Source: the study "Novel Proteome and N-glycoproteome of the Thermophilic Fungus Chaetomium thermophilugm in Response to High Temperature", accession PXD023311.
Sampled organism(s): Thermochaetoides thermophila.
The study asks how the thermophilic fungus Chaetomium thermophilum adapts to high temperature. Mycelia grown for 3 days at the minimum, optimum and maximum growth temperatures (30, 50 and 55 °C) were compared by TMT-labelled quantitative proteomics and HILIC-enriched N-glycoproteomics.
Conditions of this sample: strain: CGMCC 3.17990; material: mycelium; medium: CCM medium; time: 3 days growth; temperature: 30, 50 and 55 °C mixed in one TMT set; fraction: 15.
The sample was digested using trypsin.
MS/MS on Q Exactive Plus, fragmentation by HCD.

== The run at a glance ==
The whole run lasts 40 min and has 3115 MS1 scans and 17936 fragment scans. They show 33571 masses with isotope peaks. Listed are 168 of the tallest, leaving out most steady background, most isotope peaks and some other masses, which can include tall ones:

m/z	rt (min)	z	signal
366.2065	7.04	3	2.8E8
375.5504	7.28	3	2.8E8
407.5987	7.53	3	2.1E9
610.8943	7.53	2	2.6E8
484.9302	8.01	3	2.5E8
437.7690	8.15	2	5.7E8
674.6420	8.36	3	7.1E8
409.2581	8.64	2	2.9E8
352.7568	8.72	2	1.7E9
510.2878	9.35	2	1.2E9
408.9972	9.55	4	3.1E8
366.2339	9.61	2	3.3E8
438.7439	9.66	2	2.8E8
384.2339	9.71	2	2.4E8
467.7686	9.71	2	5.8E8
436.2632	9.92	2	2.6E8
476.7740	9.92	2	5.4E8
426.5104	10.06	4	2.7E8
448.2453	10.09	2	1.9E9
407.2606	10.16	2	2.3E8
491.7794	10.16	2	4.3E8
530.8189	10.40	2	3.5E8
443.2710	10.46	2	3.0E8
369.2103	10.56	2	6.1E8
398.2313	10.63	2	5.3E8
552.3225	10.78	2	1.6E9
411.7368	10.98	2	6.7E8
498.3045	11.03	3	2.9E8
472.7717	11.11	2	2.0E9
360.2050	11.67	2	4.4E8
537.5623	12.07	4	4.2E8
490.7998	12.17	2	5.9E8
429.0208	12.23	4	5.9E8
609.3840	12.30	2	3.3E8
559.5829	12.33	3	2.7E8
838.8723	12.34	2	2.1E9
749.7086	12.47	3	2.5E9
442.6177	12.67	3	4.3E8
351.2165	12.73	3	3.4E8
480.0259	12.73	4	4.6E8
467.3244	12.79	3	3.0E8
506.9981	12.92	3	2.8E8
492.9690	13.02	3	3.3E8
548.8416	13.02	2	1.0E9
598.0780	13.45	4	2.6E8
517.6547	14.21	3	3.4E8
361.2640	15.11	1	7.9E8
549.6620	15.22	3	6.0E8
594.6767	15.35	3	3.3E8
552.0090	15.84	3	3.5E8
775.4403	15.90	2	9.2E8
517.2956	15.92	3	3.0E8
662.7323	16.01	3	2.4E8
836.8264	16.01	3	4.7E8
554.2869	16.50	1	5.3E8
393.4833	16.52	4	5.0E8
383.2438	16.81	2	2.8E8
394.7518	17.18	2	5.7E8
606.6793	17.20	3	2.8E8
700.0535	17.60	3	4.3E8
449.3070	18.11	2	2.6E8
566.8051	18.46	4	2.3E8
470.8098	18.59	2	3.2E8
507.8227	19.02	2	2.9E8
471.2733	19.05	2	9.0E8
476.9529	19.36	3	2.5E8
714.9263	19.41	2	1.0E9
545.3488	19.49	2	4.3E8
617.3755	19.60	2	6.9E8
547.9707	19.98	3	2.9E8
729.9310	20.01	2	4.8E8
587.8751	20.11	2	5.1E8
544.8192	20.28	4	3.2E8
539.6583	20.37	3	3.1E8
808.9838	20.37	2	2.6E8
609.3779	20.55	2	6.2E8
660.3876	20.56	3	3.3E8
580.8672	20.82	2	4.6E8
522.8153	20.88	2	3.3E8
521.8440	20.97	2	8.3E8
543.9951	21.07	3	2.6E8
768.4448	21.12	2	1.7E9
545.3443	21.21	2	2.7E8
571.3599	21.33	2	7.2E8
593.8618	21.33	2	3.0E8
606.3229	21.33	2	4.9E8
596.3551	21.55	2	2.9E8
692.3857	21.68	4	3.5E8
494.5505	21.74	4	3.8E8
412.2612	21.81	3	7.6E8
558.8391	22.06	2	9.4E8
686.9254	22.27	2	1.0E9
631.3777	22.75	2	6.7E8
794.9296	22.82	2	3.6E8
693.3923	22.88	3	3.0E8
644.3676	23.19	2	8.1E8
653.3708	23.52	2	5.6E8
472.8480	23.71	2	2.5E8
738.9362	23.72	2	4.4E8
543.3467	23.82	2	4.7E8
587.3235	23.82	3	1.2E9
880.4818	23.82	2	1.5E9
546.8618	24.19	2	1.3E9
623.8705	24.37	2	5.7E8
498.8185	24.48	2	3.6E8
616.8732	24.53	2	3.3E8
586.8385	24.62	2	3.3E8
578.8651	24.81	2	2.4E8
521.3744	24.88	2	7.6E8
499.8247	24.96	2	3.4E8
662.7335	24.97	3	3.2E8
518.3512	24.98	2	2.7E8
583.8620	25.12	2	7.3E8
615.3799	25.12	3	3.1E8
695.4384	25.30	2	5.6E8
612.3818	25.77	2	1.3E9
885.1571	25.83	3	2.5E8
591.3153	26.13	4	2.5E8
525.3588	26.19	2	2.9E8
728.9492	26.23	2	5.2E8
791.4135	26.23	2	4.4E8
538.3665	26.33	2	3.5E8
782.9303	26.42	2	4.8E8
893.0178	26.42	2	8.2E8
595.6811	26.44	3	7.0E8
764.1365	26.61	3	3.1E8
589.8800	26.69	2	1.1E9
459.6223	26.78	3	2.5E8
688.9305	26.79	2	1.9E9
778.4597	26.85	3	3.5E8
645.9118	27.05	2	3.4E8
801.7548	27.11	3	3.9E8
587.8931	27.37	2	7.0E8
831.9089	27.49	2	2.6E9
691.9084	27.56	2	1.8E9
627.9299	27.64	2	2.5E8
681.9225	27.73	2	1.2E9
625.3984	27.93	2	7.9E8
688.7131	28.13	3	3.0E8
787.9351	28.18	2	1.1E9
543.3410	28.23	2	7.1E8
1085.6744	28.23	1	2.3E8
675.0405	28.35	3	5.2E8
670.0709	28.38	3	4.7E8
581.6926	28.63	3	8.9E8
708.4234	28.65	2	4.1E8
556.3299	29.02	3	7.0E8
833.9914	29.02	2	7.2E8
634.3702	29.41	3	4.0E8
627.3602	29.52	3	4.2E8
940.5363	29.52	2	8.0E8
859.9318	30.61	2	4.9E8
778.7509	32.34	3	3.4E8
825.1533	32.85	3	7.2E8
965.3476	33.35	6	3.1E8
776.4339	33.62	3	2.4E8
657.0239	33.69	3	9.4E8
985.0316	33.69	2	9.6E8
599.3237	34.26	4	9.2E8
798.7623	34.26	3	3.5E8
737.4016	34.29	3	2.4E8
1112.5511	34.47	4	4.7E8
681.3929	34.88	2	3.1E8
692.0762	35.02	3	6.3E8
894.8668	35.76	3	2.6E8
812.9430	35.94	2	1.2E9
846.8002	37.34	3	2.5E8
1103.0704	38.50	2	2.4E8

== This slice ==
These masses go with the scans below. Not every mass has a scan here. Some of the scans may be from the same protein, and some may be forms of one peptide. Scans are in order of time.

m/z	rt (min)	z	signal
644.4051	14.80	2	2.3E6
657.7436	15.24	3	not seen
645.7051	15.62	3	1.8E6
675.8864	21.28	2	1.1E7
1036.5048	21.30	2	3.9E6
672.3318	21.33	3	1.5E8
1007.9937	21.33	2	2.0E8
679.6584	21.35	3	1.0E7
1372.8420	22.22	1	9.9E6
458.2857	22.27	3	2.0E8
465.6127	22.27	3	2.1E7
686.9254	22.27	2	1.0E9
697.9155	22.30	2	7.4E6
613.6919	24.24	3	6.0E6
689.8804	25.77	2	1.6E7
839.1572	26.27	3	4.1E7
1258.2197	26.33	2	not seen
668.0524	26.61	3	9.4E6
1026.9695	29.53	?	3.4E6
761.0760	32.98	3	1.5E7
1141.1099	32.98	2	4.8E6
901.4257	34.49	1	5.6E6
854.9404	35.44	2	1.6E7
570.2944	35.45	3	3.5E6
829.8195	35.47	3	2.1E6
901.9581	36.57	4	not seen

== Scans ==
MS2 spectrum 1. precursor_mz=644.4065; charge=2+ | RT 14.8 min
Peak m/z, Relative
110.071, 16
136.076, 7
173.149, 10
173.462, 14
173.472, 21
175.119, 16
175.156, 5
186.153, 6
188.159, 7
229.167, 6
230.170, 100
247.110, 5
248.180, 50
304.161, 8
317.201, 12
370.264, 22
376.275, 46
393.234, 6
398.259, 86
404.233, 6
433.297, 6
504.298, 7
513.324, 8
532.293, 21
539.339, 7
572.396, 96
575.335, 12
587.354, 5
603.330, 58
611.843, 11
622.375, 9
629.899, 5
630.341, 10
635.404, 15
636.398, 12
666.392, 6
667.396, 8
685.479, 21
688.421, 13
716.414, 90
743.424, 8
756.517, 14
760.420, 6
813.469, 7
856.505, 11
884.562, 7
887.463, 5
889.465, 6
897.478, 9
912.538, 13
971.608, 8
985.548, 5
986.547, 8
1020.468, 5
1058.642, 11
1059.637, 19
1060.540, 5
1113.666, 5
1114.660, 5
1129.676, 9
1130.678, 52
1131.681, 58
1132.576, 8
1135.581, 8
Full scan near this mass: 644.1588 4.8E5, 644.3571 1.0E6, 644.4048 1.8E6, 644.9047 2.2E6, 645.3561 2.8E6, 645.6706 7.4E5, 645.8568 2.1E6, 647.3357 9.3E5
Proposed peptide: [TMT6plex]-SSQALPVK[TMT6plex]
Confidence: 0.99
Source protein: SH3b domain-containing protein (CTHT_0004310, G0RZV2, Chaetomium thermophilum)
Fragment annotation: 230.170 (tag ion); 317.201 (b1+); 376.275 (y1+); 404.233 (b2+); 504.298 (a3+); 532.293 (b3+); 572.396 (y3+); 575.335 (a4+); 603.330 (b4+); 635.404 (parent-H2O++); 685.479 (y4+); 688.421 (a5+); 716.414 (b5+); 756.517 (y5+); 813.469 (b6+); 912.538 (b7+); 971.608 (y7+)

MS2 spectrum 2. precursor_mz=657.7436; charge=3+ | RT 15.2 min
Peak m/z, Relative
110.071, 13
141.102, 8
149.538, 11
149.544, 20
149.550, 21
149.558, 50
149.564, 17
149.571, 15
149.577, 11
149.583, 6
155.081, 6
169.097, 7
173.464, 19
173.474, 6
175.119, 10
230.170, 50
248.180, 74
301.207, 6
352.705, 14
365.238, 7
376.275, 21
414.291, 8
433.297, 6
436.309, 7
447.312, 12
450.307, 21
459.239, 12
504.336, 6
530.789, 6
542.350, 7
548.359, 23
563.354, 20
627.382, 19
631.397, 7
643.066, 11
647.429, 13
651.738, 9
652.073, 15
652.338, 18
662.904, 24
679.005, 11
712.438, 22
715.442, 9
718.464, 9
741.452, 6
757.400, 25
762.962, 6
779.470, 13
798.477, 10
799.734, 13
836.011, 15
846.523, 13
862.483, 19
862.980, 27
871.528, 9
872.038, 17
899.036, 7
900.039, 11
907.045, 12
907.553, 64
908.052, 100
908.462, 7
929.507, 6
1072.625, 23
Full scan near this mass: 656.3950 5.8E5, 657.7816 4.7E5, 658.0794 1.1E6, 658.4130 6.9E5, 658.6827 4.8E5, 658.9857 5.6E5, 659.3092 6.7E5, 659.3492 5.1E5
Proposed peptide: [TMT6plex]-ALQK[TMT6plex]PEQAVTAK[TMT6plex]
Confidence: 0.99
Source protein: Non-specific serine/threonine protein kinase (CTHT_0029300, G0S842, Chaetomium thermophilum)
Fragment annotation: 230.170 (tag ion); 301.207 (b1+); 376.275 (y1+); 414.291 (b2+); 447.312 (y2+); 450.307 (b4++); 542.350 (b3+); 548.359 (y3+); 563.354 (b6++); 627.382 (b7++); 647.429 (y4+); 651.738 (parent-H2O+++); 652.073 (parent-NH3+++); 662.904 (b8++); 712.438 (b9++); 715.442 (y9++); 718.464 (y5+); 762.962 (b10++); 779.470 (y10++); 798.477 (b11++); 836.011 (y11++); 846.523 (y6+); 1072.625 (y8+)

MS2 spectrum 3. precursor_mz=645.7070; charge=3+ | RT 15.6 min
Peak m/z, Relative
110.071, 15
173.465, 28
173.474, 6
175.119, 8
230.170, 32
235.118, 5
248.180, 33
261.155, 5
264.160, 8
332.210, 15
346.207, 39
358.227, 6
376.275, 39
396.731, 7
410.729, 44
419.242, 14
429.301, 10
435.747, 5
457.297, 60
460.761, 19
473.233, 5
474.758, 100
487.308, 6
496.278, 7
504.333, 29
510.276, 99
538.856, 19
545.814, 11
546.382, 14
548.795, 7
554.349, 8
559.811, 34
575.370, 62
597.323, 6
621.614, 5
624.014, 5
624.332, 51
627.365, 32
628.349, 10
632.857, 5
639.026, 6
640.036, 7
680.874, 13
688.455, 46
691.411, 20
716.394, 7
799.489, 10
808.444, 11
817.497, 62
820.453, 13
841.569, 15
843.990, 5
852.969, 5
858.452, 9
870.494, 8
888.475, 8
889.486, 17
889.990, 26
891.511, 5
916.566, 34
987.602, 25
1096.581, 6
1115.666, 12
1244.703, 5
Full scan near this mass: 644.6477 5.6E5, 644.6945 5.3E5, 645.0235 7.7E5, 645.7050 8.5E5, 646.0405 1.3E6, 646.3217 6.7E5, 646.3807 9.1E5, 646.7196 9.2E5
Proposed peptide: [TMT6plex]-AGVPHEQAVELAQK[TMT6plex]
Confidence: 0.99
Source protein: Mitochondrial-processing peptidase subunit alpha (CTHT_0026780, G0S6M9, Chaetomium thermophilum)
Fragment annotation: 110.071 (H immonium); 230.170 (tag ion); 235.118 (internal PH); 346.207 (b5++); 358.227 (b2+); 376.275 (y1+); 410.729 (b6++); 429.301 (a3+); 457.297 (b3+); 474.758 (b7++); 487.308 (y2-NH3+); 504.333 (y2+); 510.276 (b8++); 554.349 (b4+); 559.811 (b9++); 575.370 (y3+); 624.332 (b10++); 640.036 (parent-NH3+++); 680.874 (b11++); 688.455 (y4+); 691.411 (b5+); 716.394 (b12++); 799.489 (y5-H2O+); 817.497 (y5+); 820.453 (b6+); 916.566 (y6+); 987.602 (y7+); 1115.666 (y8+); 1244.703 (y9+)

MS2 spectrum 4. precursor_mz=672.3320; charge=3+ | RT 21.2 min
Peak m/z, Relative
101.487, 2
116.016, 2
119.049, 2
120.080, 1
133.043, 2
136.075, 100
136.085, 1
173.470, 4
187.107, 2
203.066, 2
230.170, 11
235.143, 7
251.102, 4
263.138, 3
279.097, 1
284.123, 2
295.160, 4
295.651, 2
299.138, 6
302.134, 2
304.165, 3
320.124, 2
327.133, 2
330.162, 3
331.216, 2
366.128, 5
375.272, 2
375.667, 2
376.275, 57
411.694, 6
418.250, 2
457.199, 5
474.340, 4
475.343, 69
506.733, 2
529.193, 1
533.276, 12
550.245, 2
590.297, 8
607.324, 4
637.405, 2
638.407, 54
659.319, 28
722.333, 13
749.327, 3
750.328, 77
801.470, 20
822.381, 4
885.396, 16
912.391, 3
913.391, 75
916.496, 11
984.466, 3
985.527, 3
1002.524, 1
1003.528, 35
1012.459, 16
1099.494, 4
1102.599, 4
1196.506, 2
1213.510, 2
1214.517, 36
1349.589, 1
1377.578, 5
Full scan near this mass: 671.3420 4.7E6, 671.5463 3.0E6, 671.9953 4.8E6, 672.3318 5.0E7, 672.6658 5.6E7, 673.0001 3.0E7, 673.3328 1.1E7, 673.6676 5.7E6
Proposed peptide: [TMT6plex]-TSDGC[Carbamidomethyl]YVSDYYVK[TMT6plex]
Confidence: 0.99
Source protein: SH3b domain-containing protein (CTHT_0004310, G0RZV2, Chaetomium thermophilum)
Fragment annotation: 133.043 (C(cam) immonium); 136.075 (Y immonium); 187.107 (internal VS); 203.066 (internal SD); 230.170 (tag ion); 235.143 (internal YV-CO); 251.102 (internal DY-CO); 263.138 (internal YV); 279.097 (internal DY); 284.123 (internal VSD-H2O); 299.138 (internal YY-CO); 302.134 (internal VSD); 327.133 (internal YY); 331.216 (b1+); 366.128 (internal SDY); 376.275 (y1+); 418.250 (b2+); 475.343 (y2+); 529.193 (internal SDYY); 533.276 (b3+); 590.297 (b4+); 638.407 (y3+); 722.333 (a5+); 750.328 (b5+); 801.470 (y4+); 885.396 (a6+); 913.391 (b6+); 916.496 (y5+); 984.466 (a7+); 1003.528 (y6+); 1012.459 (b7+); 1099.494 (b8+); 1102.599 (y7+); 1196.506 (b9-H2O+); 1214.517 (b9+); 1349.589 (a10+); 1377.578 (b10+)

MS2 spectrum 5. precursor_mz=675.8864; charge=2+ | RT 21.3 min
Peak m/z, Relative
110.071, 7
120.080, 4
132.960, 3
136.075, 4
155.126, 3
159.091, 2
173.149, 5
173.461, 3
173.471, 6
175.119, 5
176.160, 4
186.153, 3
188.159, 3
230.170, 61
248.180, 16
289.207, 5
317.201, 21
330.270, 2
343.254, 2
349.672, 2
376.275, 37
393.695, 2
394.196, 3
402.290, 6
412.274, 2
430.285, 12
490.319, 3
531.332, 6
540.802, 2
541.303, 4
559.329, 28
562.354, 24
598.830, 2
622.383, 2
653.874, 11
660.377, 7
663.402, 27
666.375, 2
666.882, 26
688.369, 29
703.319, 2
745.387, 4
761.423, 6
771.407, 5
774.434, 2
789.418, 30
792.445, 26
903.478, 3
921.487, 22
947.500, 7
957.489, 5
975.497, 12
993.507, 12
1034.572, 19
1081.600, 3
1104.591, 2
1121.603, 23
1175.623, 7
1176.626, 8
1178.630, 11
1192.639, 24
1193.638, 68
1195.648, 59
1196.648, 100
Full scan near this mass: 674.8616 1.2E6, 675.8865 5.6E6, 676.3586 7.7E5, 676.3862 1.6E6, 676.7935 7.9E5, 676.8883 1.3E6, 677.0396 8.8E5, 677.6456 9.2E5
Proposed peptide: [TMT6plex]-SLEETWK[TMT6plex]
Confidence: 0.99
Source protein: Pre-mRNA-splicing factor SPF27 (CTHT_0052340, G0SDM8, Chaetomium thermophilum)
Fragment annotation: 159.091 (W immonium); 230.170 (tag ion); 289.207 (a1+); 317.201 (b1+); 376.275 (y1+); 402.290 (a2+); 412.274 (b2-H2O+); 430.285 (b2+); 531.332 (a3+); 559.329 (b3+); 562.354 (y2+); 660.377 (a4+); 663.402 (y3+); 666.882 (parent-H2O++); 688.369 (b4+); 761.423 (a5+); 771.407 (b5-H2O+); 774.434 (y4-H2O+); 789.418 (b5+); 792.445 (y4+); 903.478 (y5-H2O+); 921.487 (y5+); 947.500 (a6+); 957.489 (b6-H2O+); 975.497 (b6+); 1034.572 (y6+)

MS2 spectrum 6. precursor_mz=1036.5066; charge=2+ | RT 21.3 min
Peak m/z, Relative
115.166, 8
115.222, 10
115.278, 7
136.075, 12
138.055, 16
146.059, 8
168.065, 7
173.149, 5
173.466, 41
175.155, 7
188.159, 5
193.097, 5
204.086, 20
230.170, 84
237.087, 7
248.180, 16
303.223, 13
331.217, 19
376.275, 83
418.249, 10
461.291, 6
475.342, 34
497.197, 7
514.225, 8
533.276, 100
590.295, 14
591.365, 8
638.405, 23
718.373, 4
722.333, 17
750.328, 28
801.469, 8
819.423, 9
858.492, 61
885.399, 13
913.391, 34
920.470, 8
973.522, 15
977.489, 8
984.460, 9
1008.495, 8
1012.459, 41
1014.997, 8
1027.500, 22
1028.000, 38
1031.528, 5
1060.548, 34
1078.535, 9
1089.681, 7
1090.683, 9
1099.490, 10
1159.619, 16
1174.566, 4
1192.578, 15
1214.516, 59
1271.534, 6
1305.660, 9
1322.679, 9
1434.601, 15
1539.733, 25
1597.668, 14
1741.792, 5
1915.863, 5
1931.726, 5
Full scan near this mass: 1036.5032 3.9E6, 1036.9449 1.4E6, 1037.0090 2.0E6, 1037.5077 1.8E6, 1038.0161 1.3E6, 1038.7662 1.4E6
Against scan 4, the neutral mass is about 57.02 Da heavier. The peaks in common include scan 4's b5+, b6+, b7+, b8+, y1+, y2+, y3+ and y4+. Moved by the same mass: scan 4's b9+ to 1271.534, b10+ to 1434.601, y5+ to 973.522, y6+ to 1060.548, y7+ to 1159.619.
Proposed peptide: [TMT6plex]-TSDGC[Carbamidomethyl]YVSD[Carbamidomethyl]YYVK[TMT6plex]
Confidence: 0.55
Source protein: SH3b domain-containing protein (CTHT_0004310, G0RZV2, Chaetomium thermophilum), if the peptide is right
Fragment annotation: 136.075 (Y immonium); 230.170 (tag ion); 303.223 (a1+); 331.217 (b1+); 376.275 (y1+); 418.249 (b2+); 475.342 (y2+); 533.276 (b3+); 590.295 (b4+); 638.405 (y3+); 722.333 (a5+); 750.328 (b5+); 801.469 (y4+); 885.399 (a6+); 913.391 (b6+); 973.522 (y5+); 984.460 (a7+); 1012.459 (b7+); 1027.500 (parent-H2O++); 1028.000 (parent-H2O++ iso1); 1060.548 (y6+); 1099.490 (b8+); 1159.619 (y7+); 1271.534 (b9+); 1305.660 (y8-NH3+); 1322.679 (y8+); 1434.601 (b10+); 1539.733 (y10+); 1597.668 (b11+); 1741.792 (y12+)

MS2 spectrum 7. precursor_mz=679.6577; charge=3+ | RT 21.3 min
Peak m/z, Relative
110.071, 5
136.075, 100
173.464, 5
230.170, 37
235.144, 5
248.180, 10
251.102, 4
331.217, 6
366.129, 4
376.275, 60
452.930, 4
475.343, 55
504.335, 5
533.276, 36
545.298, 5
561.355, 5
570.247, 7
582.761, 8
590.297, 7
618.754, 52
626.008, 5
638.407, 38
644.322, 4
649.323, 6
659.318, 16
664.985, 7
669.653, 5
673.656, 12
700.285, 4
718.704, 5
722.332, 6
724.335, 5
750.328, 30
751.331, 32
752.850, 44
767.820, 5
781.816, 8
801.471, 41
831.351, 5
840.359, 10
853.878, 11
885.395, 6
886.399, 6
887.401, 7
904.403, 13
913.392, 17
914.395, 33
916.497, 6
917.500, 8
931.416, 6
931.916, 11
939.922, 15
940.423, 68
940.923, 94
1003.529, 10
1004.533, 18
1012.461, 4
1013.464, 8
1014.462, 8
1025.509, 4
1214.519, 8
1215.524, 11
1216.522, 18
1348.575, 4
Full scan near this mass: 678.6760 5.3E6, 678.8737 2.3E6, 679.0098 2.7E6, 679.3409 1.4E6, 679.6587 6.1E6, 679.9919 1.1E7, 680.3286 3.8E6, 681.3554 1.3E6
Compared with scan 4, this peptide measures about 21.98 Da heavier. Shared peaks include that scan's b4+, b5+, b6+, b7+, y1+, y2+, y3+ and y4+. Moved by the same mass: that scan's y6+ to 1025.509.
Proposed peptide: [TMT6plex]-TSDGC[Carbamidomethyl]YVSDYYVK[TMT6plex] plus a sodium ion in place of a proton (+21.982 Da), site not determined
Confidence: 0.90
Source protein: SH3b domain-containing protein (CTHT_0004310, G0RZV2, Chaetomium thermophilum)
Fragment annotation: 136.075 (Y immonium); 230.170 (tag ion); 331.217 (b1+); 376.275 (y1+); 475.343 (y2+); 533.276 (b3+); 590.297 (b4+); 638.407 (y3+); 644.322 (y8++); 673.656 (parent-H2O+++); 722.332 (a5+); 724.335 (y9++); 750.328 (b5+); 752.850 (y10++); 801.471 (y4+); 853.878 (y12++); 885.395 (a6+); 886.399 (a6+ iso1); 913.392 (b6+); 1012.461 (b7+); 1025.509 (y6+)

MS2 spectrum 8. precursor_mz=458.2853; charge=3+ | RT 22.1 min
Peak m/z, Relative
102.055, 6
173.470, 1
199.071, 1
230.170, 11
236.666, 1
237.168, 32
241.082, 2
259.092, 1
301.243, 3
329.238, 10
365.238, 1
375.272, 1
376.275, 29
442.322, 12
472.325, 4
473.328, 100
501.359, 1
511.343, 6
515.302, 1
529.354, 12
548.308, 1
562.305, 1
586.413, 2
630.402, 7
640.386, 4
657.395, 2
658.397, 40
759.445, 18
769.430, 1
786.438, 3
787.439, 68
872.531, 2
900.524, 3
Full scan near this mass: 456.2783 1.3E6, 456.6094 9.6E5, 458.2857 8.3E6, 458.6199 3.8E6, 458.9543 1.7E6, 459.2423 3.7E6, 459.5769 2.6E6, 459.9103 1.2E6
Proposed peptide: [TMT6plex]-VLSEELPK[TMT6plex]
Confidence: 0.99
Source protein: SH3b domain-containing protein (CTHT_0004310, G0RZV2, Chaetomium thermophilum)
Fragment annotation: 102.055 (E immonium); 230.170 (tag ion); 237.168 (y2++); 241.082 (internal EE-H2O); 259.092 (internal EE); 301.243 (a1+); 329.238 (b1+); 376.275 (y1+); 442.322 (b2+); 473.328 (y2+); 501.359 (a3+); 511.343 (b3-H2O+); 529.354 (b3+); 586.413 (y3+); 630.402 (a4+); 640.386 (b4-H2O+); 658.397 (b4+); 759.445 (a5+); 769.430 (b5-H2O+); 787.439 (b5+); 872.531 (a6+); 900.524 (b6+)

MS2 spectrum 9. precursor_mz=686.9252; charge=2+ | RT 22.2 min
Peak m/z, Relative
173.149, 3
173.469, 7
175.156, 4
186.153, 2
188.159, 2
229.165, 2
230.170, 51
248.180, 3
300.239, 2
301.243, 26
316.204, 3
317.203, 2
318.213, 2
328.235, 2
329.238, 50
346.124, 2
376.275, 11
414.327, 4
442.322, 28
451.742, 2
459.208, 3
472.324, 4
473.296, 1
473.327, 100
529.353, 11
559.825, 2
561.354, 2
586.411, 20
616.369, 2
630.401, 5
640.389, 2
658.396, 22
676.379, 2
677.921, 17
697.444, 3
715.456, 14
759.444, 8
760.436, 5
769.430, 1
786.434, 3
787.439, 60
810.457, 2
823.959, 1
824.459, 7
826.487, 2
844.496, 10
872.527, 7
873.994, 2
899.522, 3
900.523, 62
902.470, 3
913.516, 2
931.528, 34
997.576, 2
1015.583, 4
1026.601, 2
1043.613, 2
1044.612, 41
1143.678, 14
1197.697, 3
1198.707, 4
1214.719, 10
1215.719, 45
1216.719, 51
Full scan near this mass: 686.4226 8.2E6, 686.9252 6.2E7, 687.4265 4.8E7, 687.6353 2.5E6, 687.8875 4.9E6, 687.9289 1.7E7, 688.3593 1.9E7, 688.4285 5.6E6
Same neutral mass as scan 8, in a different charge state and at about the same time. Recurring here: that scan's b2+, b3+, b4+, b5+, b6+, y1+, y2+ and y3+.
Proposed peptide: [TMT6plex]-VLSEELPK[TMT6plex]
Confidence: 0.99
Source protein: SH3b domain-containing protein (CTHT_0004310, G0RZV2, Chaetomium thermophilum)
Fragment annotation: 230.170 (tag ion); 301.243 (a1+); 329.238 (b1+); 346.124 (internal SEE); 376.275 (y1+); 414.327 (a2+); 442.322 (b2+); 459.208 (internal LSEE); 473.327 (y2+); 529.353 (b3+); 586.411 (y3+); 630.401 (a4+); 640.389 (b4-H2O+); 658.396 (b4+); 677.921 (parent-H2O++); 697.444 (y4-H2O+); 715.456 (y4+); 759.444 (a5+); 769.430 (b5-H2O+); 787.439 (b5+); 826.487 (y5-H2O+); 844.496 (y5+); 872.527 (a6+); 900.523 (b6+); 913.516 (y6-H2O+); 931.528 (y6+); 997.576 (b7+); 1026.601 (y7-H2O+); 1044.612 (y7+)

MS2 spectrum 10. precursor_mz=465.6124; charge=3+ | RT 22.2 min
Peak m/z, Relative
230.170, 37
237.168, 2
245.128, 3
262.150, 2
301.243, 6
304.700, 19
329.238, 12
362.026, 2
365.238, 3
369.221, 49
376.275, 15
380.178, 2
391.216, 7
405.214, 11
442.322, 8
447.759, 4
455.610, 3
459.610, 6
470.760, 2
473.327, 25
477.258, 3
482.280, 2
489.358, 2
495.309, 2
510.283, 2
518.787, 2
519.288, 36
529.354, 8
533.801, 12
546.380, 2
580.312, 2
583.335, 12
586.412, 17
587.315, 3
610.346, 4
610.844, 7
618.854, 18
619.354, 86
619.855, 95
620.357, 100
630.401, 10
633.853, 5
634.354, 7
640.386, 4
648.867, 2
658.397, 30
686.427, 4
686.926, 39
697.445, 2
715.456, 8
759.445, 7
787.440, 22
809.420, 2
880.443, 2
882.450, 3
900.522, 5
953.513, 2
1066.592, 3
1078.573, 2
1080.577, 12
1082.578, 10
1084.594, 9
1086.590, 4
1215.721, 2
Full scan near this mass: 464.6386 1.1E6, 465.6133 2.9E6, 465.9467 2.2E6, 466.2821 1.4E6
Relative to scan 9, the neutral mass is about 21.98 Da heavier. Recurring here: that scan's b1+, b2+, b3+, b4+, y1+, y2+ and y3+. Shifted by that mass: that scan's b5+ to 809.420, y6+ to 953.513, y7+ to 1066.592.
Proposed peptide: [TMT6plex]-VLSEELPK[TMT6plex] and a sodium ion in place of a proton (+21.982 Da), position not fixed by the fragments
Confidence: 0.90
Source protein: SH3b domain-containing protein (CTHT_0004310, G0RZV2, Chaetomium thermophilum)
Fragment annotation: 230.170 (tag ion); 237.168 (y2++); 301.243 (a1+); 329.238 (b1+); 369.221 (y4++); 376.275 (y1+); 442.322 (b2+); 459.610 (parent-H2O+++); 473.327 (y2+); 477.258 (y6++); 529.354 (b3+); 533.801 (y7++); 586.412 (y3+); 630.401 (a4+); 640.386 (b4-H2O+); 658.397 (b4+); 809.420 (b5+); 953.513 (y6+); 1066.592 (y7+)

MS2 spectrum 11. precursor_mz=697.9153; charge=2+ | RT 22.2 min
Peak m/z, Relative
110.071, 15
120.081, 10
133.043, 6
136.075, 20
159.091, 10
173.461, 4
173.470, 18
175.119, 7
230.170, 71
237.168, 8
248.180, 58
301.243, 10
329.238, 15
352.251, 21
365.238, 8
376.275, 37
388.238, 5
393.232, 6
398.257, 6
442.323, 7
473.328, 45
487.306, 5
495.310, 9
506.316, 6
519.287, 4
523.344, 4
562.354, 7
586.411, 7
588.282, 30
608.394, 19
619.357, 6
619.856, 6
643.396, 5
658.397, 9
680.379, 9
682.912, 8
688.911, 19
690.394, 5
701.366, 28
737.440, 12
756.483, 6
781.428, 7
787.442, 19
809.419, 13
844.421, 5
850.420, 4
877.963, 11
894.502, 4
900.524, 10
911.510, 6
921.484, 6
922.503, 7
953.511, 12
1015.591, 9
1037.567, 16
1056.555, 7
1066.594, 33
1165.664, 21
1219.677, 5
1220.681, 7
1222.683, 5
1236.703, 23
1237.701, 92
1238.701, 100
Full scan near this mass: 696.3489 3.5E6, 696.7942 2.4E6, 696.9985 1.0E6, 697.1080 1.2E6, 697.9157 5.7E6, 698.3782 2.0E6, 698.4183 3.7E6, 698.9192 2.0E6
Same neutral mass as scan 10, at another charge and at about the same time. Shared peaks include scan 10's b2+, b4+, b5+, y1+, y2+, y3+, y6+ and y7+.
Proposed peptide: [TMT6plex]-VLSEELPK[TMT6plex] with a sodium ion in place of a proton (+21.982 Da) (unlocalised)
Confidence: 0.90
Source protein: SH3b domain-containing protein (CTHT_0004310, G0RZV2, Chaetomium thermophilum)
Fragment annotation: 230.170 (tag ion); 301.243 (a1+); 329.238 (b1+); 376.275 (y1+); 442.323 (b2+); 473.328 (y2+); 586.411 (y3+); 658.397 (b4+); 688.911 (parent-H2O++); 737.440 (y4+); 781.428 (a5+); 809.419 (b5+); 922.503 (b6+); 953.511 (y6+); 1066.594 (y7+)

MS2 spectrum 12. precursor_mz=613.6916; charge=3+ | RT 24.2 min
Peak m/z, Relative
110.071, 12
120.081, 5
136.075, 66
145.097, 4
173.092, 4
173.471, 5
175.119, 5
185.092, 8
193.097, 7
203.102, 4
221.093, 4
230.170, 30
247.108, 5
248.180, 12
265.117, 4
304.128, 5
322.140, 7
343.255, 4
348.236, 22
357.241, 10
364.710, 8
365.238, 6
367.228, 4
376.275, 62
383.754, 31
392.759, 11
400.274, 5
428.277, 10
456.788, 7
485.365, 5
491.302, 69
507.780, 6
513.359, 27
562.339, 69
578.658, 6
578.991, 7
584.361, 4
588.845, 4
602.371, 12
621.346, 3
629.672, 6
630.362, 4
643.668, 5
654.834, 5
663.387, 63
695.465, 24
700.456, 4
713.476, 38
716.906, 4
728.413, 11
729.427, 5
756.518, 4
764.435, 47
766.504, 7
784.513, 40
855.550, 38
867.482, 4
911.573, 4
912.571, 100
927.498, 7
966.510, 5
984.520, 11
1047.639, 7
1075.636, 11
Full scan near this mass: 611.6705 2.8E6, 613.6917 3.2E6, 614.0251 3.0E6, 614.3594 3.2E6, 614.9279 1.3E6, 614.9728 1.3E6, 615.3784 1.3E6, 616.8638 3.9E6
Proposed peptide: [TMT6plex]-IGIVTAAGYTTADK[TMT6plex]
Confidence: 0.99
Source protein: IMP-specific 5'-nucleotidase 1 (CTHT_0011740, G0S0Z1, Chaetomium thermophilum)
Fragment annotation: 136.075 (Y immonium); 145.097 (internal TA-CO); 173.092 (internal TA); 185.092 (internal TT-H2O); 193.097 (internal GY-CO); 203.102 (internal TT); 221.093 (internal GY); 230.170 (tag ion); 247.108 (internal YT-H2O); 265.117 (internal YT); 304.128 (internal GYT-H2O); 322.140 (internal GYT); 343.255 (b1+); 376.275 (y1+); 400.274 (b2+); 485.365 (a3+); 491.302 (y2+); 513.359 (b3+); 562.339 (y3+); 663.387 (y4+); 695.465 (b5-H2O+); 713.476 (b5+); 756.518 (a6+); 764.435 (y5+); 766.504 (b6-H2O+); 784.513 (b6+); 855.550 (b7+); 912.571 (b8+); 927.498 (y6+); 966.510 (y7-H2O+); 984.520 (y7+); 1047.639 (a9+); 1075.636 (b9+)

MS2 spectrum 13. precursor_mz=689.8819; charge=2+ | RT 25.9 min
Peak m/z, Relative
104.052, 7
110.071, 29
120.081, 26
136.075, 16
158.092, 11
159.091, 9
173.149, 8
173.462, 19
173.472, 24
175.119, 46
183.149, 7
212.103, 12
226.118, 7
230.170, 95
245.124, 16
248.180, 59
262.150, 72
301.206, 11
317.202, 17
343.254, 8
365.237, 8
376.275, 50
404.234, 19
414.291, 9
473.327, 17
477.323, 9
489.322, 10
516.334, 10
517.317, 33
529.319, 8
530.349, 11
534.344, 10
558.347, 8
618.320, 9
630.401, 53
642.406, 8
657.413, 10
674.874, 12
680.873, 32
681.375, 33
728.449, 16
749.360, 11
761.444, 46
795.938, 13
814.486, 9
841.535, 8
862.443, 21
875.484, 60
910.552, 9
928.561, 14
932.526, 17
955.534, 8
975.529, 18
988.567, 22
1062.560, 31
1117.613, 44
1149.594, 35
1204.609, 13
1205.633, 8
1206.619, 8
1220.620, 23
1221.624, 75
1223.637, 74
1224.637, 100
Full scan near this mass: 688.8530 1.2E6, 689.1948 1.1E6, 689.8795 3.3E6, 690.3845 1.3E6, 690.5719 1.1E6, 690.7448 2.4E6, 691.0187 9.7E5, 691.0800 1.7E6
Proposed peptide: [TMT6plex]-SSLLMNLESR
Confidence: 0.99
Source protein: Mitochondrial-processing peptidase subunit alpha (CTHT_0026780, G0S6M9, Chaetomium thermophilum)
Fragment annotation: 104.052 (M immonium); 158.092 (y1-NH3+); 175.119 (y1+); 230.170 (tag ion); 245.124 (y2-NH3+); 262.150 (y2+); 317.202 (b1+); 404.234 (b2+); 489.322 (a3+); 517.317 (b3+); 618.320 (y5+); 630.401 (b4+); 680.873 (parent-H2O++); 681.375 (parent-H2O++ iso1); 749.360 (y6+); 761.444 (b5+); 862.443 (y7+); 875.484 (b6+); 975.529 (y8+); 988.567 (b7+); 1062.560 (y9+); 1117.613 (b8+)

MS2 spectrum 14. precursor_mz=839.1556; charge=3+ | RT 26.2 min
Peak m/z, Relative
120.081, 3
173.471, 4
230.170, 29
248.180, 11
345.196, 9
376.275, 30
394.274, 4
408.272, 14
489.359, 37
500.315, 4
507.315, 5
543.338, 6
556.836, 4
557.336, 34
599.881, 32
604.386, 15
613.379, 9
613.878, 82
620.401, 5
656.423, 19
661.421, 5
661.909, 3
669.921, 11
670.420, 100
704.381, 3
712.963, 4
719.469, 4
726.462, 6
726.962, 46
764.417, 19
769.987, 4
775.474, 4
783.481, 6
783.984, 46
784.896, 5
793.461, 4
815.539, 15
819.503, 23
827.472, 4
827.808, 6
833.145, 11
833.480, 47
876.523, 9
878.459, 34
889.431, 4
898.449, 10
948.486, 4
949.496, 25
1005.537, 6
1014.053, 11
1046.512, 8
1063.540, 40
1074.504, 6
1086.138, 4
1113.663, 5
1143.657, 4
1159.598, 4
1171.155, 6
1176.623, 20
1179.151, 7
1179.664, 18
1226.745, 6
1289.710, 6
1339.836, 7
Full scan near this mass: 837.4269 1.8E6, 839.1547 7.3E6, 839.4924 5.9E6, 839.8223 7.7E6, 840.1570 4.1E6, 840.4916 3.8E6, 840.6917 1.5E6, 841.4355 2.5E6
Proposed peptide: [TMT6plex]-DLK[TMT6plex]PSNLLLNANC[Carbamidomethyl]DLK[TMT6plex]
Confidence: 0.99
Source protein: Mitogen-activated protein kinase (CTHT_0048470, G0SB08, Chaetomium thermophilum)
Fragment annotation: 230.170 (tag ion); 345.196 (b1+); 376.275 (y1+); 408.272 (b3++); 489.359 (y2+); 500.315 (b5++); 557.336 (b6++); 604.386 (y3+); 613.878 (b7++); 661.421 (b8-H2O++); 661.909 (b8-NH3++); 670.420 (b8++); 726.962 (b9++); 764.417 (y4+); 775.474 (b10-NH3++); 783.984 (b10++); 815.539 (b3+); 819.503 (b11++); 833.145 (parent-H2O+++); 833.480 (parent-NH3+++); 876.523 (b12++); 878.459 (y5+); 949.496 (y6+); 1005.537 (b14-NH3++); 1014.053 (b14++); 1046.512 (y7-NH3+); 1063.540 (y7+); 1086.138 (y15++); 1113.663 (b6+); 1159.598 (y8-NH3+); 1176.623 (y8+); 1226.745 (b7+); 1289.710 (y9+); 1339.836 (b8+)

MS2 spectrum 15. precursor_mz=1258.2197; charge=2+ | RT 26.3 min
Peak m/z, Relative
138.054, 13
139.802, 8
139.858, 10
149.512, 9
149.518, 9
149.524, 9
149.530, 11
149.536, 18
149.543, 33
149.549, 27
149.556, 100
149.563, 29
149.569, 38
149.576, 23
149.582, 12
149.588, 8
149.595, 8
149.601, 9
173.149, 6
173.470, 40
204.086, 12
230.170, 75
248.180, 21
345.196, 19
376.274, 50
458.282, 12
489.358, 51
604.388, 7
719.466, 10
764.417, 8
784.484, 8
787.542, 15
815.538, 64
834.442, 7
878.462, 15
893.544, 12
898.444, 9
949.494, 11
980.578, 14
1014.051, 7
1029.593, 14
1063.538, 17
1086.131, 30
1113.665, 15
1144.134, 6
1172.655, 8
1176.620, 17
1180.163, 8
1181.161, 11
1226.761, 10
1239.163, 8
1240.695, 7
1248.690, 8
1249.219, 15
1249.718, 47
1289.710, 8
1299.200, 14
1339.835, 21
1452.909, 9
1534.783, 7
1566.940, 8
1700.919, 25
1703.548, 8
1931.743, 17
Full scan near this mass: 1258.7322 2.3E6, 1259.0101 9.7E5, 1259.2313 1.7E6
The same neutral mass as scan 14, at another charge and at about the same time. The peaks in common include scan 14's y3+, y4+, y5+, y6+, y7+, y8+, y9+ and y15++.
Proposed peptide: [TMT6plex]-DLK[TMT6plex]PSNLLLNANC[Carbamidomethyl]DLK[TMT6plex]
Confidence: 0.90
Source protein: Mitogen-activated protein kinase (CTHT_0048470, G0SB08, Chaetomium thermophilum)
Fragment annotation: 230.170 (tag ion); 345.196 (b1+); 376.274 (y1+); 458.282 (b2+); 489.358 (y2+); 604.388 (y3+); 764.417 (y4+); 787.542 (a3+); 815.538 (b3+); 878.462 (y5+); 949.494 (y6+); 1014.051 (b14++); 1029.593 (y14++); 1063.538 (y7+); 1086.131 (y15++); 1113.665 (b6+); 1176.620 (y8+); 1226.761 (b7+); 1249.219 (parent-H2O++); 1249.718 (parent-NH3++); 1289.710 (y9+); 1339.835 (b8+); 1452.909 (b9+); 1566.940 (b10+); 1700.919 (y13+)

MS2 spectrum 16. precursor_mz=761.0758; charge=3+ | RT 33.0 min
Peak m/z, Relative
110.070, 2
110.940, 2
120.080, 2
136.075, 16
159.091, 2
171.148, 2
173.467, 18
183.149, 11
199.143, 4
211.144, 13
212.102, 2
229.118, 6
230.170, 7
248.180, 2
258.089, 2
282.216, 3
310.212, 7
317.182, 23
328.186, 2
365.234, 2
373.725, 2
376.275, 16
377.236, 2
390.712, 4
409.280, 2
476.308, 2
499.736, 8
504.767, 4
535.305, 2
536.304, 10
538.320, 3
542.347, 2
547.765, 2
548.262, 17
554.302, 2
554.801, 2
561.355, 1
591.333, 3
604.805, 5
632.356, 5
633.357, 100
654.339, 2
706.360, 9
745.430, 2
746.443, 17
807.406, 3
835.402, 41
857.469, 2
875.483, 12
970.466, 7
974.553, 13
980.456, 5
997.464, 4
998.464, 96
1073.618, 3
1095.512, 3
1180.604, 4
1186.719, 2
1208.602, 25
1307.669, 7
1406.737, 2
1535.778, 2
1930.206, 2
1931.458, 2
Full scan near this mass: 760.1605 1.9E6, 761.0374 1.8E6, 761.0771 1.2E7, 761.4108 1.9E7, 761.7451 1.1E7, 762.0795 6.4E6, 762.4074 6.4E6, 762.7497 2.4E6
Proposed peptide: [TMT6plex]-FVDDEYPLVVELPC[Carbamidomethyl]K[TMT6plex]
Confidence: 0.99
Source protein: Ring finger-like protein (CTHT_0041320, G0SA81, Chaetomium thermophilum)
Fragment annotation: 120.080 (F immonium); 136.075 (Y immonium); 171.148 (internal VV-CO); 183.149 (internal PL-CO); 199.143 (internal VV); 211.144 (internal PL); 229.118 (internal VE); 230.170 (tag ion); 258.089 (internal PC[Carbamidomethyl]); 310.212 (internal PLV); 317.182 (y3++); 328.186 (internal VVE); 373.725 (y4++); 376.275 (y1+); 377.236 (b1+); 409.280 (internal PLVV); 476.308 (b2+); 536.304 (y2+); 538.320 (internal PLVVE); 591.333 (b3+); 633.357 (y3+); 706.360 (b4+); 746.443 (y4+); 807.406 (a5+); 835.402 (b5+); 857.469 (y5-H2O+); 875.483 (y5+); 970.466 (a6+); 974.553 (y6+); 980.456 (b6-H2O+); 998.464 (b6+); 1073.618 (y7+); 1095.512 (b7+); 1180.604 (a8+); 1208.602 (b8+); 1307.669 (b9+); 1406.737 (b10+); 1535.778 (b11+)

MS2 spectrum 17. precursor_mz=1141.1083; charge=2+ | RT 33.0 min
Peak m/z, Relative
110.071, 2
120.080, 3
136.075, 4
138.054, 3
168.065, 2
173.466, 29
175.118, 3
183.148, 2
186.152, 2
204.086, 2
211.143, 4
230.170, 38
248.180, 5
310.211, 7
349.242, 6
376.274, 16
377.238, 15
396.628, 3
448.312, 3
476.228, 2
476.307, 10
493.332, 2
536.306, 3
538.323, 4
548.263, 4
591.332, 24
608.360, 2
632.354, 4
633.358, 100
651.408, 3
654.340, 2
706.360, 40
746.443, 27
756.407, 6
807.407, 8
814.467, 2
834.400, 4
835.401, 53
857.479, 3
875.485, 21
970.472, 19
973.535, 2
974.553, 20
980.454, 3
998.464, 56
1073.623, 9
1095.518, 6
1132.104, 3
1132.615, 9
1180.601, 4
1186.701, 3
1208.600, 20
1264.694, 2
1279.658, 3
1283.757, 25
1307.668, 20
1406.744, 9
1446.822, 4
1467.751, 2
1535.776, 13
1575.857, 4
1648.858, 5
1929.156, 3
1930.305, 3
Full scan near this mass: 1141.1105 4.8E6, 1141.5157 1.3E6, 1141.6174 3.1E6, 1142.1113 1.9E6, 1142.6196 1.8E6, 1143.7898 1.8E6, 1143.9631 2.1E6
Same neutral mass as scan 16, at another charge and at about the same time. The peaks in common include scan 16's b11+, y1+, y2+, y3+, y4+, y5+, y6+ and y7+.
Proposed peptide: [TMT6plex]-FVDDEYPLVVELPC[Carbamidomethyl]K[TMT6plex]
Confidence: 0.99
Source protein: Ring finger-like protein (CTHT_0041320, G0SA81, Chaetomium thermophilum)
Fragment annotation: 120.080 (F immonium); 136.075 (Y immonium); 183.148 (internal PL-CO); 211.143 (internal PL); 230.170 (tag ion); 310.211 (internal PLV); 349.242 (a1+); 376.274 (y1+); 377.238 (b1+); 448.312 (a2+); 476.307 (b2+); 536.306 (y2+); 538.323 (internal PLVVE); 591.332 (b3+); 633.358 (y3+); 651.408 (internal PLVVEL); 706.360 (b4+); 746.443 (y4+); 807.407 (a5+); 835.401 (b5+); 857.479 (y5-H2O+); 875.485 (y5+); 970.472 (a6+); 974.553 (y6+); 980.454 (b6-H2O+); 998.464 (b6+); 1073.623 (y7+); 1095.518 (b7+); 1132.104 (parent-H2O++); 1180.601 (a8+); 1186.701 (y8+); 1208.600 (b8+); 1283.757 (y9+); 1307.668 (b9+); 1406.744 (b10+); 1446.822 (y10+); 1535.776 (b11+); 1575.857 (y11+); 1648.858 (b12+)

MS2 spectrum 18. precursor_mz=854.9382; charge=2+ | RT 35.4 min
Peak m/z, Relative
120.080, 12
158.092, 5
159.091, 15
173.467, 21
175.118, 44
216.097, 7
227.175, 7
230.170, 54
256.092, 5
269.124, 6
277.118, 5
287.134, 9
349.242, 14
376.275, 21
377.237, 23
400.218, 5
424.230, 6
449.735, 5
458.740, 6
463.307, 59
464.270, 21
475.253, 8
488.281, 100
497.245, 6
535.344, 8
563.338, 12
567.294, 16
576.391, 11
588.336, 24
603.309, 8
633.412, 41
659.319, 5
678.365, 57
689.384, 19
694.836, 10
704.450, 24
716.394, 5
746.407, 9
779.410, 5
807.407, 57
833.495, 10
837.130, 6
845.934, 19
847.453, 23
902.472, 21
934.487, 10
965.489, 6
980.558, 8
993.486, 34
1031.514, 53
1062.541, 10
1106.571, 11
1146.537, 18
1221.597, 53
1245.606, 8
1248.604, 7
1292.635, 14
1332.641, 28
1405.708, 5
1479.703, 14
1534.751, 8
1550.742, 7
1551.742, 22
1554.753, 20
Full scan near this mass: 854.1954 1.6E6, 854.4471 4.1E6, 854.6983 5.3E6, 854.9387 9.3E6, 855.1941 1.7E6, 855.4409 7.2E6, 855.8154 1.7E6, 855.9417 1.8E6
Proposed peptide: [TMT6plex]-FSVDEWIDALER
Confidence: 0.99
Source protein: non-specific serine/threonine protein kinase (CTHT_0007310, G0RYN4, Chaetomium thermophilum)
Fragment annotation: 120.080 (F immonium); 158.092 (y1-NH3+); 159.091 (W immonium); 175.118 (y1+); 230.170 (tag ion); 287.134 (y2-NH3+); 349.242 (a1+); 377.237 (b1+); 400.218 (y3-NH3+); 464.270 (b2+); 488.281 (y4+); 535.344 (a3+); 563.338 (b3+); 603.309 (y5+); 678.365 (b4+); 716.394 (y6+); 779.410 (a5+); 807.407 (b5+); 845.934 (parent-H2O++); 902.472 (y7+); 965.489 (a6+); 993.486 (b6+); 1031.514 (y8+); 1106.571 (b7+); 1146.537 (y9+); 1221.597 (b8+); 1245.606 (y10+); 1292.635 (b9+); 1332.641 (y11+); 1405.708 (b10+); 1534.751 (b11+)

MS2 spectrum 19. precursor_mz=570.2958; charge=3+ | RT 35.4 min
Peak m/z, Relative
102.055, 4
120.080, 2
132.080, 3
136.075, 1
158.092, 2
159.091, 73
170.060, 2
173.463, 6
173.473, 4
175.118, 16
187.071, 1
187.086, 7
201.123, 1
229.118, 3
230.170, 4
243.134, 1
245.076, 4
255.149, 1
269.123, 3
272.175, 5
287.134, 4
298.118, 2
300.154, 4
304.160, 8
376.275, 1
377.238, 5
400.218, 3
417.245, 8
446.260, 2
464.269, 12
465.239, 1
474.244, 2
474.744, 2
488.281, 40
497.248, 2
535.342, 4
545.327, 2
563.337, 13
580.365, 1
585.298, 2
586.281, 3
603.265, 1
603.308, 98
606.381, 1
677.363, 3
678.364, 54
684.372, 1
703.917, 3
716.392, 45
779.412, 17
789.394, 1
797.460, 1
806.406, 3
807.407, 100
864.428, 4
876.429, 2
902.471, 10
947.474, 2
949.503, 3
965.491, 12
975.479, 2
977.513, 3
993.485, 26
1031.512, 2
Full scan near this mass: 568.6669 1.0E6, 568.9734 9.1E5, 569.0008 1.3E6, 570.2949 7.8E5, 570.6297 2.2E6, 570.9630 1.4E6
The same neutral mass as scan 18, at another charge and at about the same time. The peaks in common include that scan's b5+, b6+, y1+, y4+, y5+, y6+, y7+ and y8+.
Proposed peptide: [TMT6plex]-FSVDEWIDALER
Confidence: 0.99
Source protein: non-specific serine/threonine protein kinase (CTHT_0007310, G0RYN4, Chaetomium thermophilum)
Fragment annotation: 102.055 (E immonium); 120.080 (F immonium); 158.092 (y1-NH3+); 159.091 (W immonium); 175.118 (y1+); 187.071 (internal DA); 201.123 (internal ID-CO); 229.118 (internal ID); 230.170 (tag ion); 243.134 (internal LE); 245.076 (internal DE); 287.134 (y2-NH3+); 300.154 (internal IDA); 304.160 (y2+); 377.238 (b1+); 400.218 (y3-NH3+); 417.245 (y3+); 446.260 (b2-H2O+); 464.269 (b2+); 488.281 (y4+); 535.342 (a3+); 545.327 (b3-H2O+); 563.337 (b3+); 585.298 (y5-H2O+); 586.281 (y5-NH3+); 603.308 (y5+); 678.364 (b4+); 716.392 (y6+); 779.412 (a5+); 789.394 (b5-H2O+); 807.407 (b5+); 902.471 (y7+); 965.491 (a6+); 975.479 (b6-H2O+); 993.485 (b6+); 1031.512 (y8+)

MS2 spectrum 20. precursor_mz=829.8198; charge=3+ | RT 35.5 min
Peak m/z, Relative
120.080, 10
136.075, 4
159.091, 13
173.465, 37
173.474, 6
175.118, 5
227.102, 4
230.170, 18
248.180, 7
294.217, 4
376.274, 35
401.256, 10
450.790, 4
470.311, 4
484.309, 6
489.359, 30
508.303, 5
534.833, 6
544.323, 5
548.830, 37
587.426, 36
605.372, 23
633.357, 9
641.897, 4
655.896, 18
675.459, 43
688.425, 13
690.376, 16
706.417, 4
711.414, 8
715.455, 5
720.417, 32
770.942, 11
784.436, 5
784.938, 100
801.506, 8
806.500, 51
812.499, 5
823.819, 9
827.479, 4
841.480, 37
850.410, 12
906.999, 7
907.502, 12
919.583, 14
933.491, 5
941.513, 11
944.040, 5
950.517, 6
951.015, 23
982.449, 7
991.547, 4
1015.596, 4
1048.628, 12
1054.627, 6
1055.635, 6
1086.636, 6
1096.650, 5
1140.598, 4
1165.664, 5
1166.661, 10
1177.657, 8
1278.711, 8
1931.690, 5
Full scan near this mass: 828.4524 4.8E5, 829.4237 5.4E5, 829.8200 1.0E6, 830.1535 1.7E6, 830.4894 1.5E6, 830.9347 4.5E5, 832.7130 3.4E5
Proposed peptide: [TMT6plex]-K[TMT6plex]PPWELTEEIMSVLK[TMT6plex]
Confidence: 0.99
Source protein: Non-specific serine/threonine protein kinase (CTHT_0029300, G0S842, Chaetomium thermophilum)
Fragment annotation: 159.091 (W immonium); 230.170 (tag ion); 294.217 (b1++); 376.274 (y1+); 484.309 (b4++); 489.359 (y2+); 548.830 (b5++); 587.426 (b1+); 605.372 (b6++); 655.896 (b7++); 675.459 (y4+); 711.414 (b8-H2O++); 720.417 (b8++); 784.938 (b9++); 806.500 (y5+); 823.819 (parent-H2O+++); 841.480 (b10++); 906.999 (b11++); 907.502 (b11++ iso1); 919.583 (y6+); 941.513 (b12-H2O++); 950.517 (b12++); 951.015 (y14++); 1048.628 (y7+); 1096.650 (b5+); 1177.657 (y8+); 1278.711 (y9+)

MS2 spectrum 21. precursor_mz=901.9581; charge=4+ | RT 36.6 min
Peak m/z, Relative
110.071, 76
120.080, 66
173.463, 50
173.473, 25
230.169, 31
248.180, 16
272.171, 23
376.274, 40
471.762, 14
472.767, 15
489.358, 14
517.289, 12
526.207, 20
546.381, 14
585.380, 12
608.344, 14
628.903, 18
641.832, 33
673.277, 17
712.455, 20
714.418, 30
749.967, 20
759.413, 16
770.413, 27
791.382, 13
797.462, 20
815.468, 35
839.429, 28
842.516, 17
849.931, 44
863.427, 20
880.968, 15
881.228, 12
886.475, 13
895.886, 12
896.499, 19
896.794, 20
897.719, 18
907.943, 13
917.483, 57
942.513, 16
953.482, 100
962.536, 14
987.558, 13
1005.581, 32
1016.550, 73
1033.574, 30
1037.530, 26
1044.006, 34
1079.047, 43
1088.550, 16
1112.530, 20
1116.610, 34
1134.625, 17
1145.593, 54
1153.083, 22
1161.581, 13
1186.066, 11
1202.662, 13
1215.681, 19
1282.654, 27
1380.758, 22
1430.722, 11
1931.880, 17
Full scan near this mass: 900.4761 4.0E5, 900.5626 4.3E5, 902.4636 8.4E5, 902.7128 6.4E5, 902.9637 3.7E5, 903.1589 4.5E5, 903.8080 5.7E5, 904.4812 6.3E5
Proposed peptide: [TMT6plex]-ELLETFATVFHC[Carbamidomethyl]IDPATFHEVFQQEIPR selected as M+1
Confidence: 0.99
Source protein: Non-specific serine/threonine protein kinase (CTHT_0029300, G0S842, Chaetomium thermophilum)
Fragment annotation: 110.071 (H immonium); 120.080 (F immonium); 230.169 (tag ion); 272.171 (y2+); 526.207 (internal HC[Carbamidomethyl]ID); 585.380 (b3+); 641.832 (y10++); 714.418 (b4+); 759.413 (b11++); 770.413 (y6+); 797.462 (b5-H2O+); 815.468 (b5+); 839.429 (b12++); 849.931 (y14++); 863.427 (b20+++); 917.483 (y7+); 953.482 (b14++); 962.536 (b6+); 1005.581 (a7+); 1016.550 (y8+); 1033.574 (b7+); 1037.530 (b16++); 1044.006 (y17++); 1079.047 (b17-H2O++); 1112.530 (y18++); 1116.610 (b8-H2O+); 1134.625 (b8+); 1145.593 (y9+); 1161.581 (b18++); 1186.066 (y19++); 1215.681 (b9-H2O+); 1282.654 (y10+); 1380.758 (b10+)

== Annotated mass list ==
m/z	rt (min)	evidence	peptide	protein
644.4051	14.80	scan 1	[TMT6plex]-SSQALPVK[TMT6plex]	SH3b domain-containing protein (G0RZV2)
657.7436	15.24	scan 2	[TMT6plex]-ALQK[TMT6plex]PEQAVTAK[TMT6plex]	Non-specific serine/threonine protein kinase (G0S842)
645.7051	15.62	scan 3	[TMT6plex]-AGVPHEQAVELAQK[TMT6plex]	Mitochondrial-processing peptidase subunit alpha (G0S6M9)
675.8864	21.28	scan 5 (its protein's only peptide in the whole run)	[TMT6plex]-SLEETWK[TMT6plex]	Pre-mRNA-splicing factor SPF27 (G0SDM8) (rests on one peptide)
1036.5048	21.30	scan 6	[TMT6plex]-TSDGC[Carbamidomethyl]YVSD[Carbamidomethyl]YYVK[TMT6plex] (uncertain)	SH3b domain-containing protein (G0RZV2), if the peptide is right
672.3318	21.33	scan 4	[TMT6plex]-TSDGC[Carbamidomethyl]YVSDYYVK[TMT6plex]	SH3b domain-containing protein (G0RZV2)
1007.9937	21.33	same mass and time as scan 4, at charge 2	[TMT6plex]-TSDGC[Carbamidomethyl]YVSDYYVK[TMT6plex]	SH3b domain-containing protein (G0RZV2)
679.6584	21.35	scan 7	[TMT6plex]-TSDGC[Carbamidomethyl]YVSDYYVK[TMT6plex] + a sodium ion in place of a proton (+21.982 Da) (site open)	SH3b domain-containing protein (G0RZV2)
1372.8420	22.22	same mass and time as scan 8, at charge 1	[TMT6plex]-VLSEELPK[TMT6plex]	SH3b domain-containing protein (G0RZV2)
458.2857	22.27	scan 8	[TMT6plex]-VLSEELPK[TMT6plex]	SH3b domain-containing protein (G0RZV2)
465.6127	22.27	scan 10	[TMT6plex]-VLSEELPK[TMT6plex] with a sodium ion in place of a proton (+21.982 Da) (unlocalised)	SH3b domain-containing protein (G0RZV2)
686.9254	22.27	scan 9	[TMT6plex]-VLSEELPK[TMT6plex]	SH3b domain-containing protein (G0RZV2)
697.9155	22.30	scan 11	[TMT6plex]-VLSEELPK[TMT6plex] plus a sodium ion in place of a proton (+21.982 Da), site not determined	SH3b domain-containing protein (G0RZV2)
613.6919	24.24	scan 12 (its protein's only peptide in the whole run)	[TMT6plex]-IGIVTAAGYTTADK[TMT6plex]	IMP-specific 5'-nucleotidase 1 (G0S0Z1) (rests on one peptide)
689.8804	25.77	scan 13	[TMT6plex]-SSLLMNLESR	Mitochondrial-processing peptidase subunit alpha (G0S6M9)
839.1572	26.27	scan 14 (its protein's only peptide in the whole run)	[TMT6plex]-DLK[TMT6plex]PSNLLLNANC[Carbamidomethyl]DLK[TMT6plex]	Mitogen-activated protein kinase (G0SB08) (rests on one peptide)
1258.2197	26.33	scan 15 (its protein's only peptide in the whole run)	[TMT6plex]-DLK[TMT6plex]PSNLLLNANC[Carbamidomethyl]DLK[TMT6plex]	Mitogen-activated protein kinase (G0SB08) (rests on one peptide)
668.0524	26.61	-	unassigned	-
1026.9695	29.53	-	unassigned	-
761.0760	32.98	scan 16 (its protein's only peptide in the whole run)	[TMT6plex]-FVDDEYPLVVELPC[Carbamidomethyl]K[TMT6plex]	Ring finger-like protein (G0SA81) (rests on one peptide)
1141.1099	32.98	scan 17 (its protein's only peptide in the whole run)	[TMT6plex]-FVDDEYPLVVELPC[Carbamidomethyl]K[TMT6plex]	Ring finger-like protein (G0SA81) (rests on one peptide)
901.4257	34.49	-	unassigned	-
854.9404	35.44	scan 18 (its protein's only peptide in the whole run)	[TMT6plex]-FSVDEWIDALER	non-specific serine/threonine protein kinase (G0RYN4) (rests on one peptide)
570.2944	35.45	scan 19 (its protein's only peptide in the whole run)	[TMT6plex]-FSVDEWIDALER	non-specific serine/threonine protein kinase (G0RYN4) (rests on one peptide)
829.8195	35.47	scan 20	[TMT6plex]-K[TMT6plex]PPWELTEEIMSVLK[TMT6plex]	Non-specific serine/threonine protein kinase (G0S842)
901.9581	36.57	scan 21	[TMT6plex]-ELLETFATVFHC[Carbamidomethyl]IDPATFHEVFQQEIPR selected as M+1	Non-specific serine/threonine protein kinase (G0S842)

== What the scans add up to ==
- Scans 1, 4, 7, 8, 9, 10 and 11: 3 peptides of SH3b domain-containing protein (CTHT_0004310, G0RZV2, Chaetomium thermophilum). These scans cover residues 68-80, 220-227 and 255-262 of its 263 residues. Scan 6 may belong here too.
- Scans 2, 20 and 21: 3 peptides of Non-specific serine/threonine protein kinase (CTHT_0029300, G0S842, Chaetomium thermophilum). These scans cover residues 658-685, 3361-3375 and 3664-3675 of its 3893 residues.
- Scans 3 and 13: 2 peptides of Mitochondrial-processing peptidase subunit alpha (CTHT_0026780, G0S6M9, Chaetomium thermophilum). These scans cover residues 233-246 and 468-477 of its 568 residues.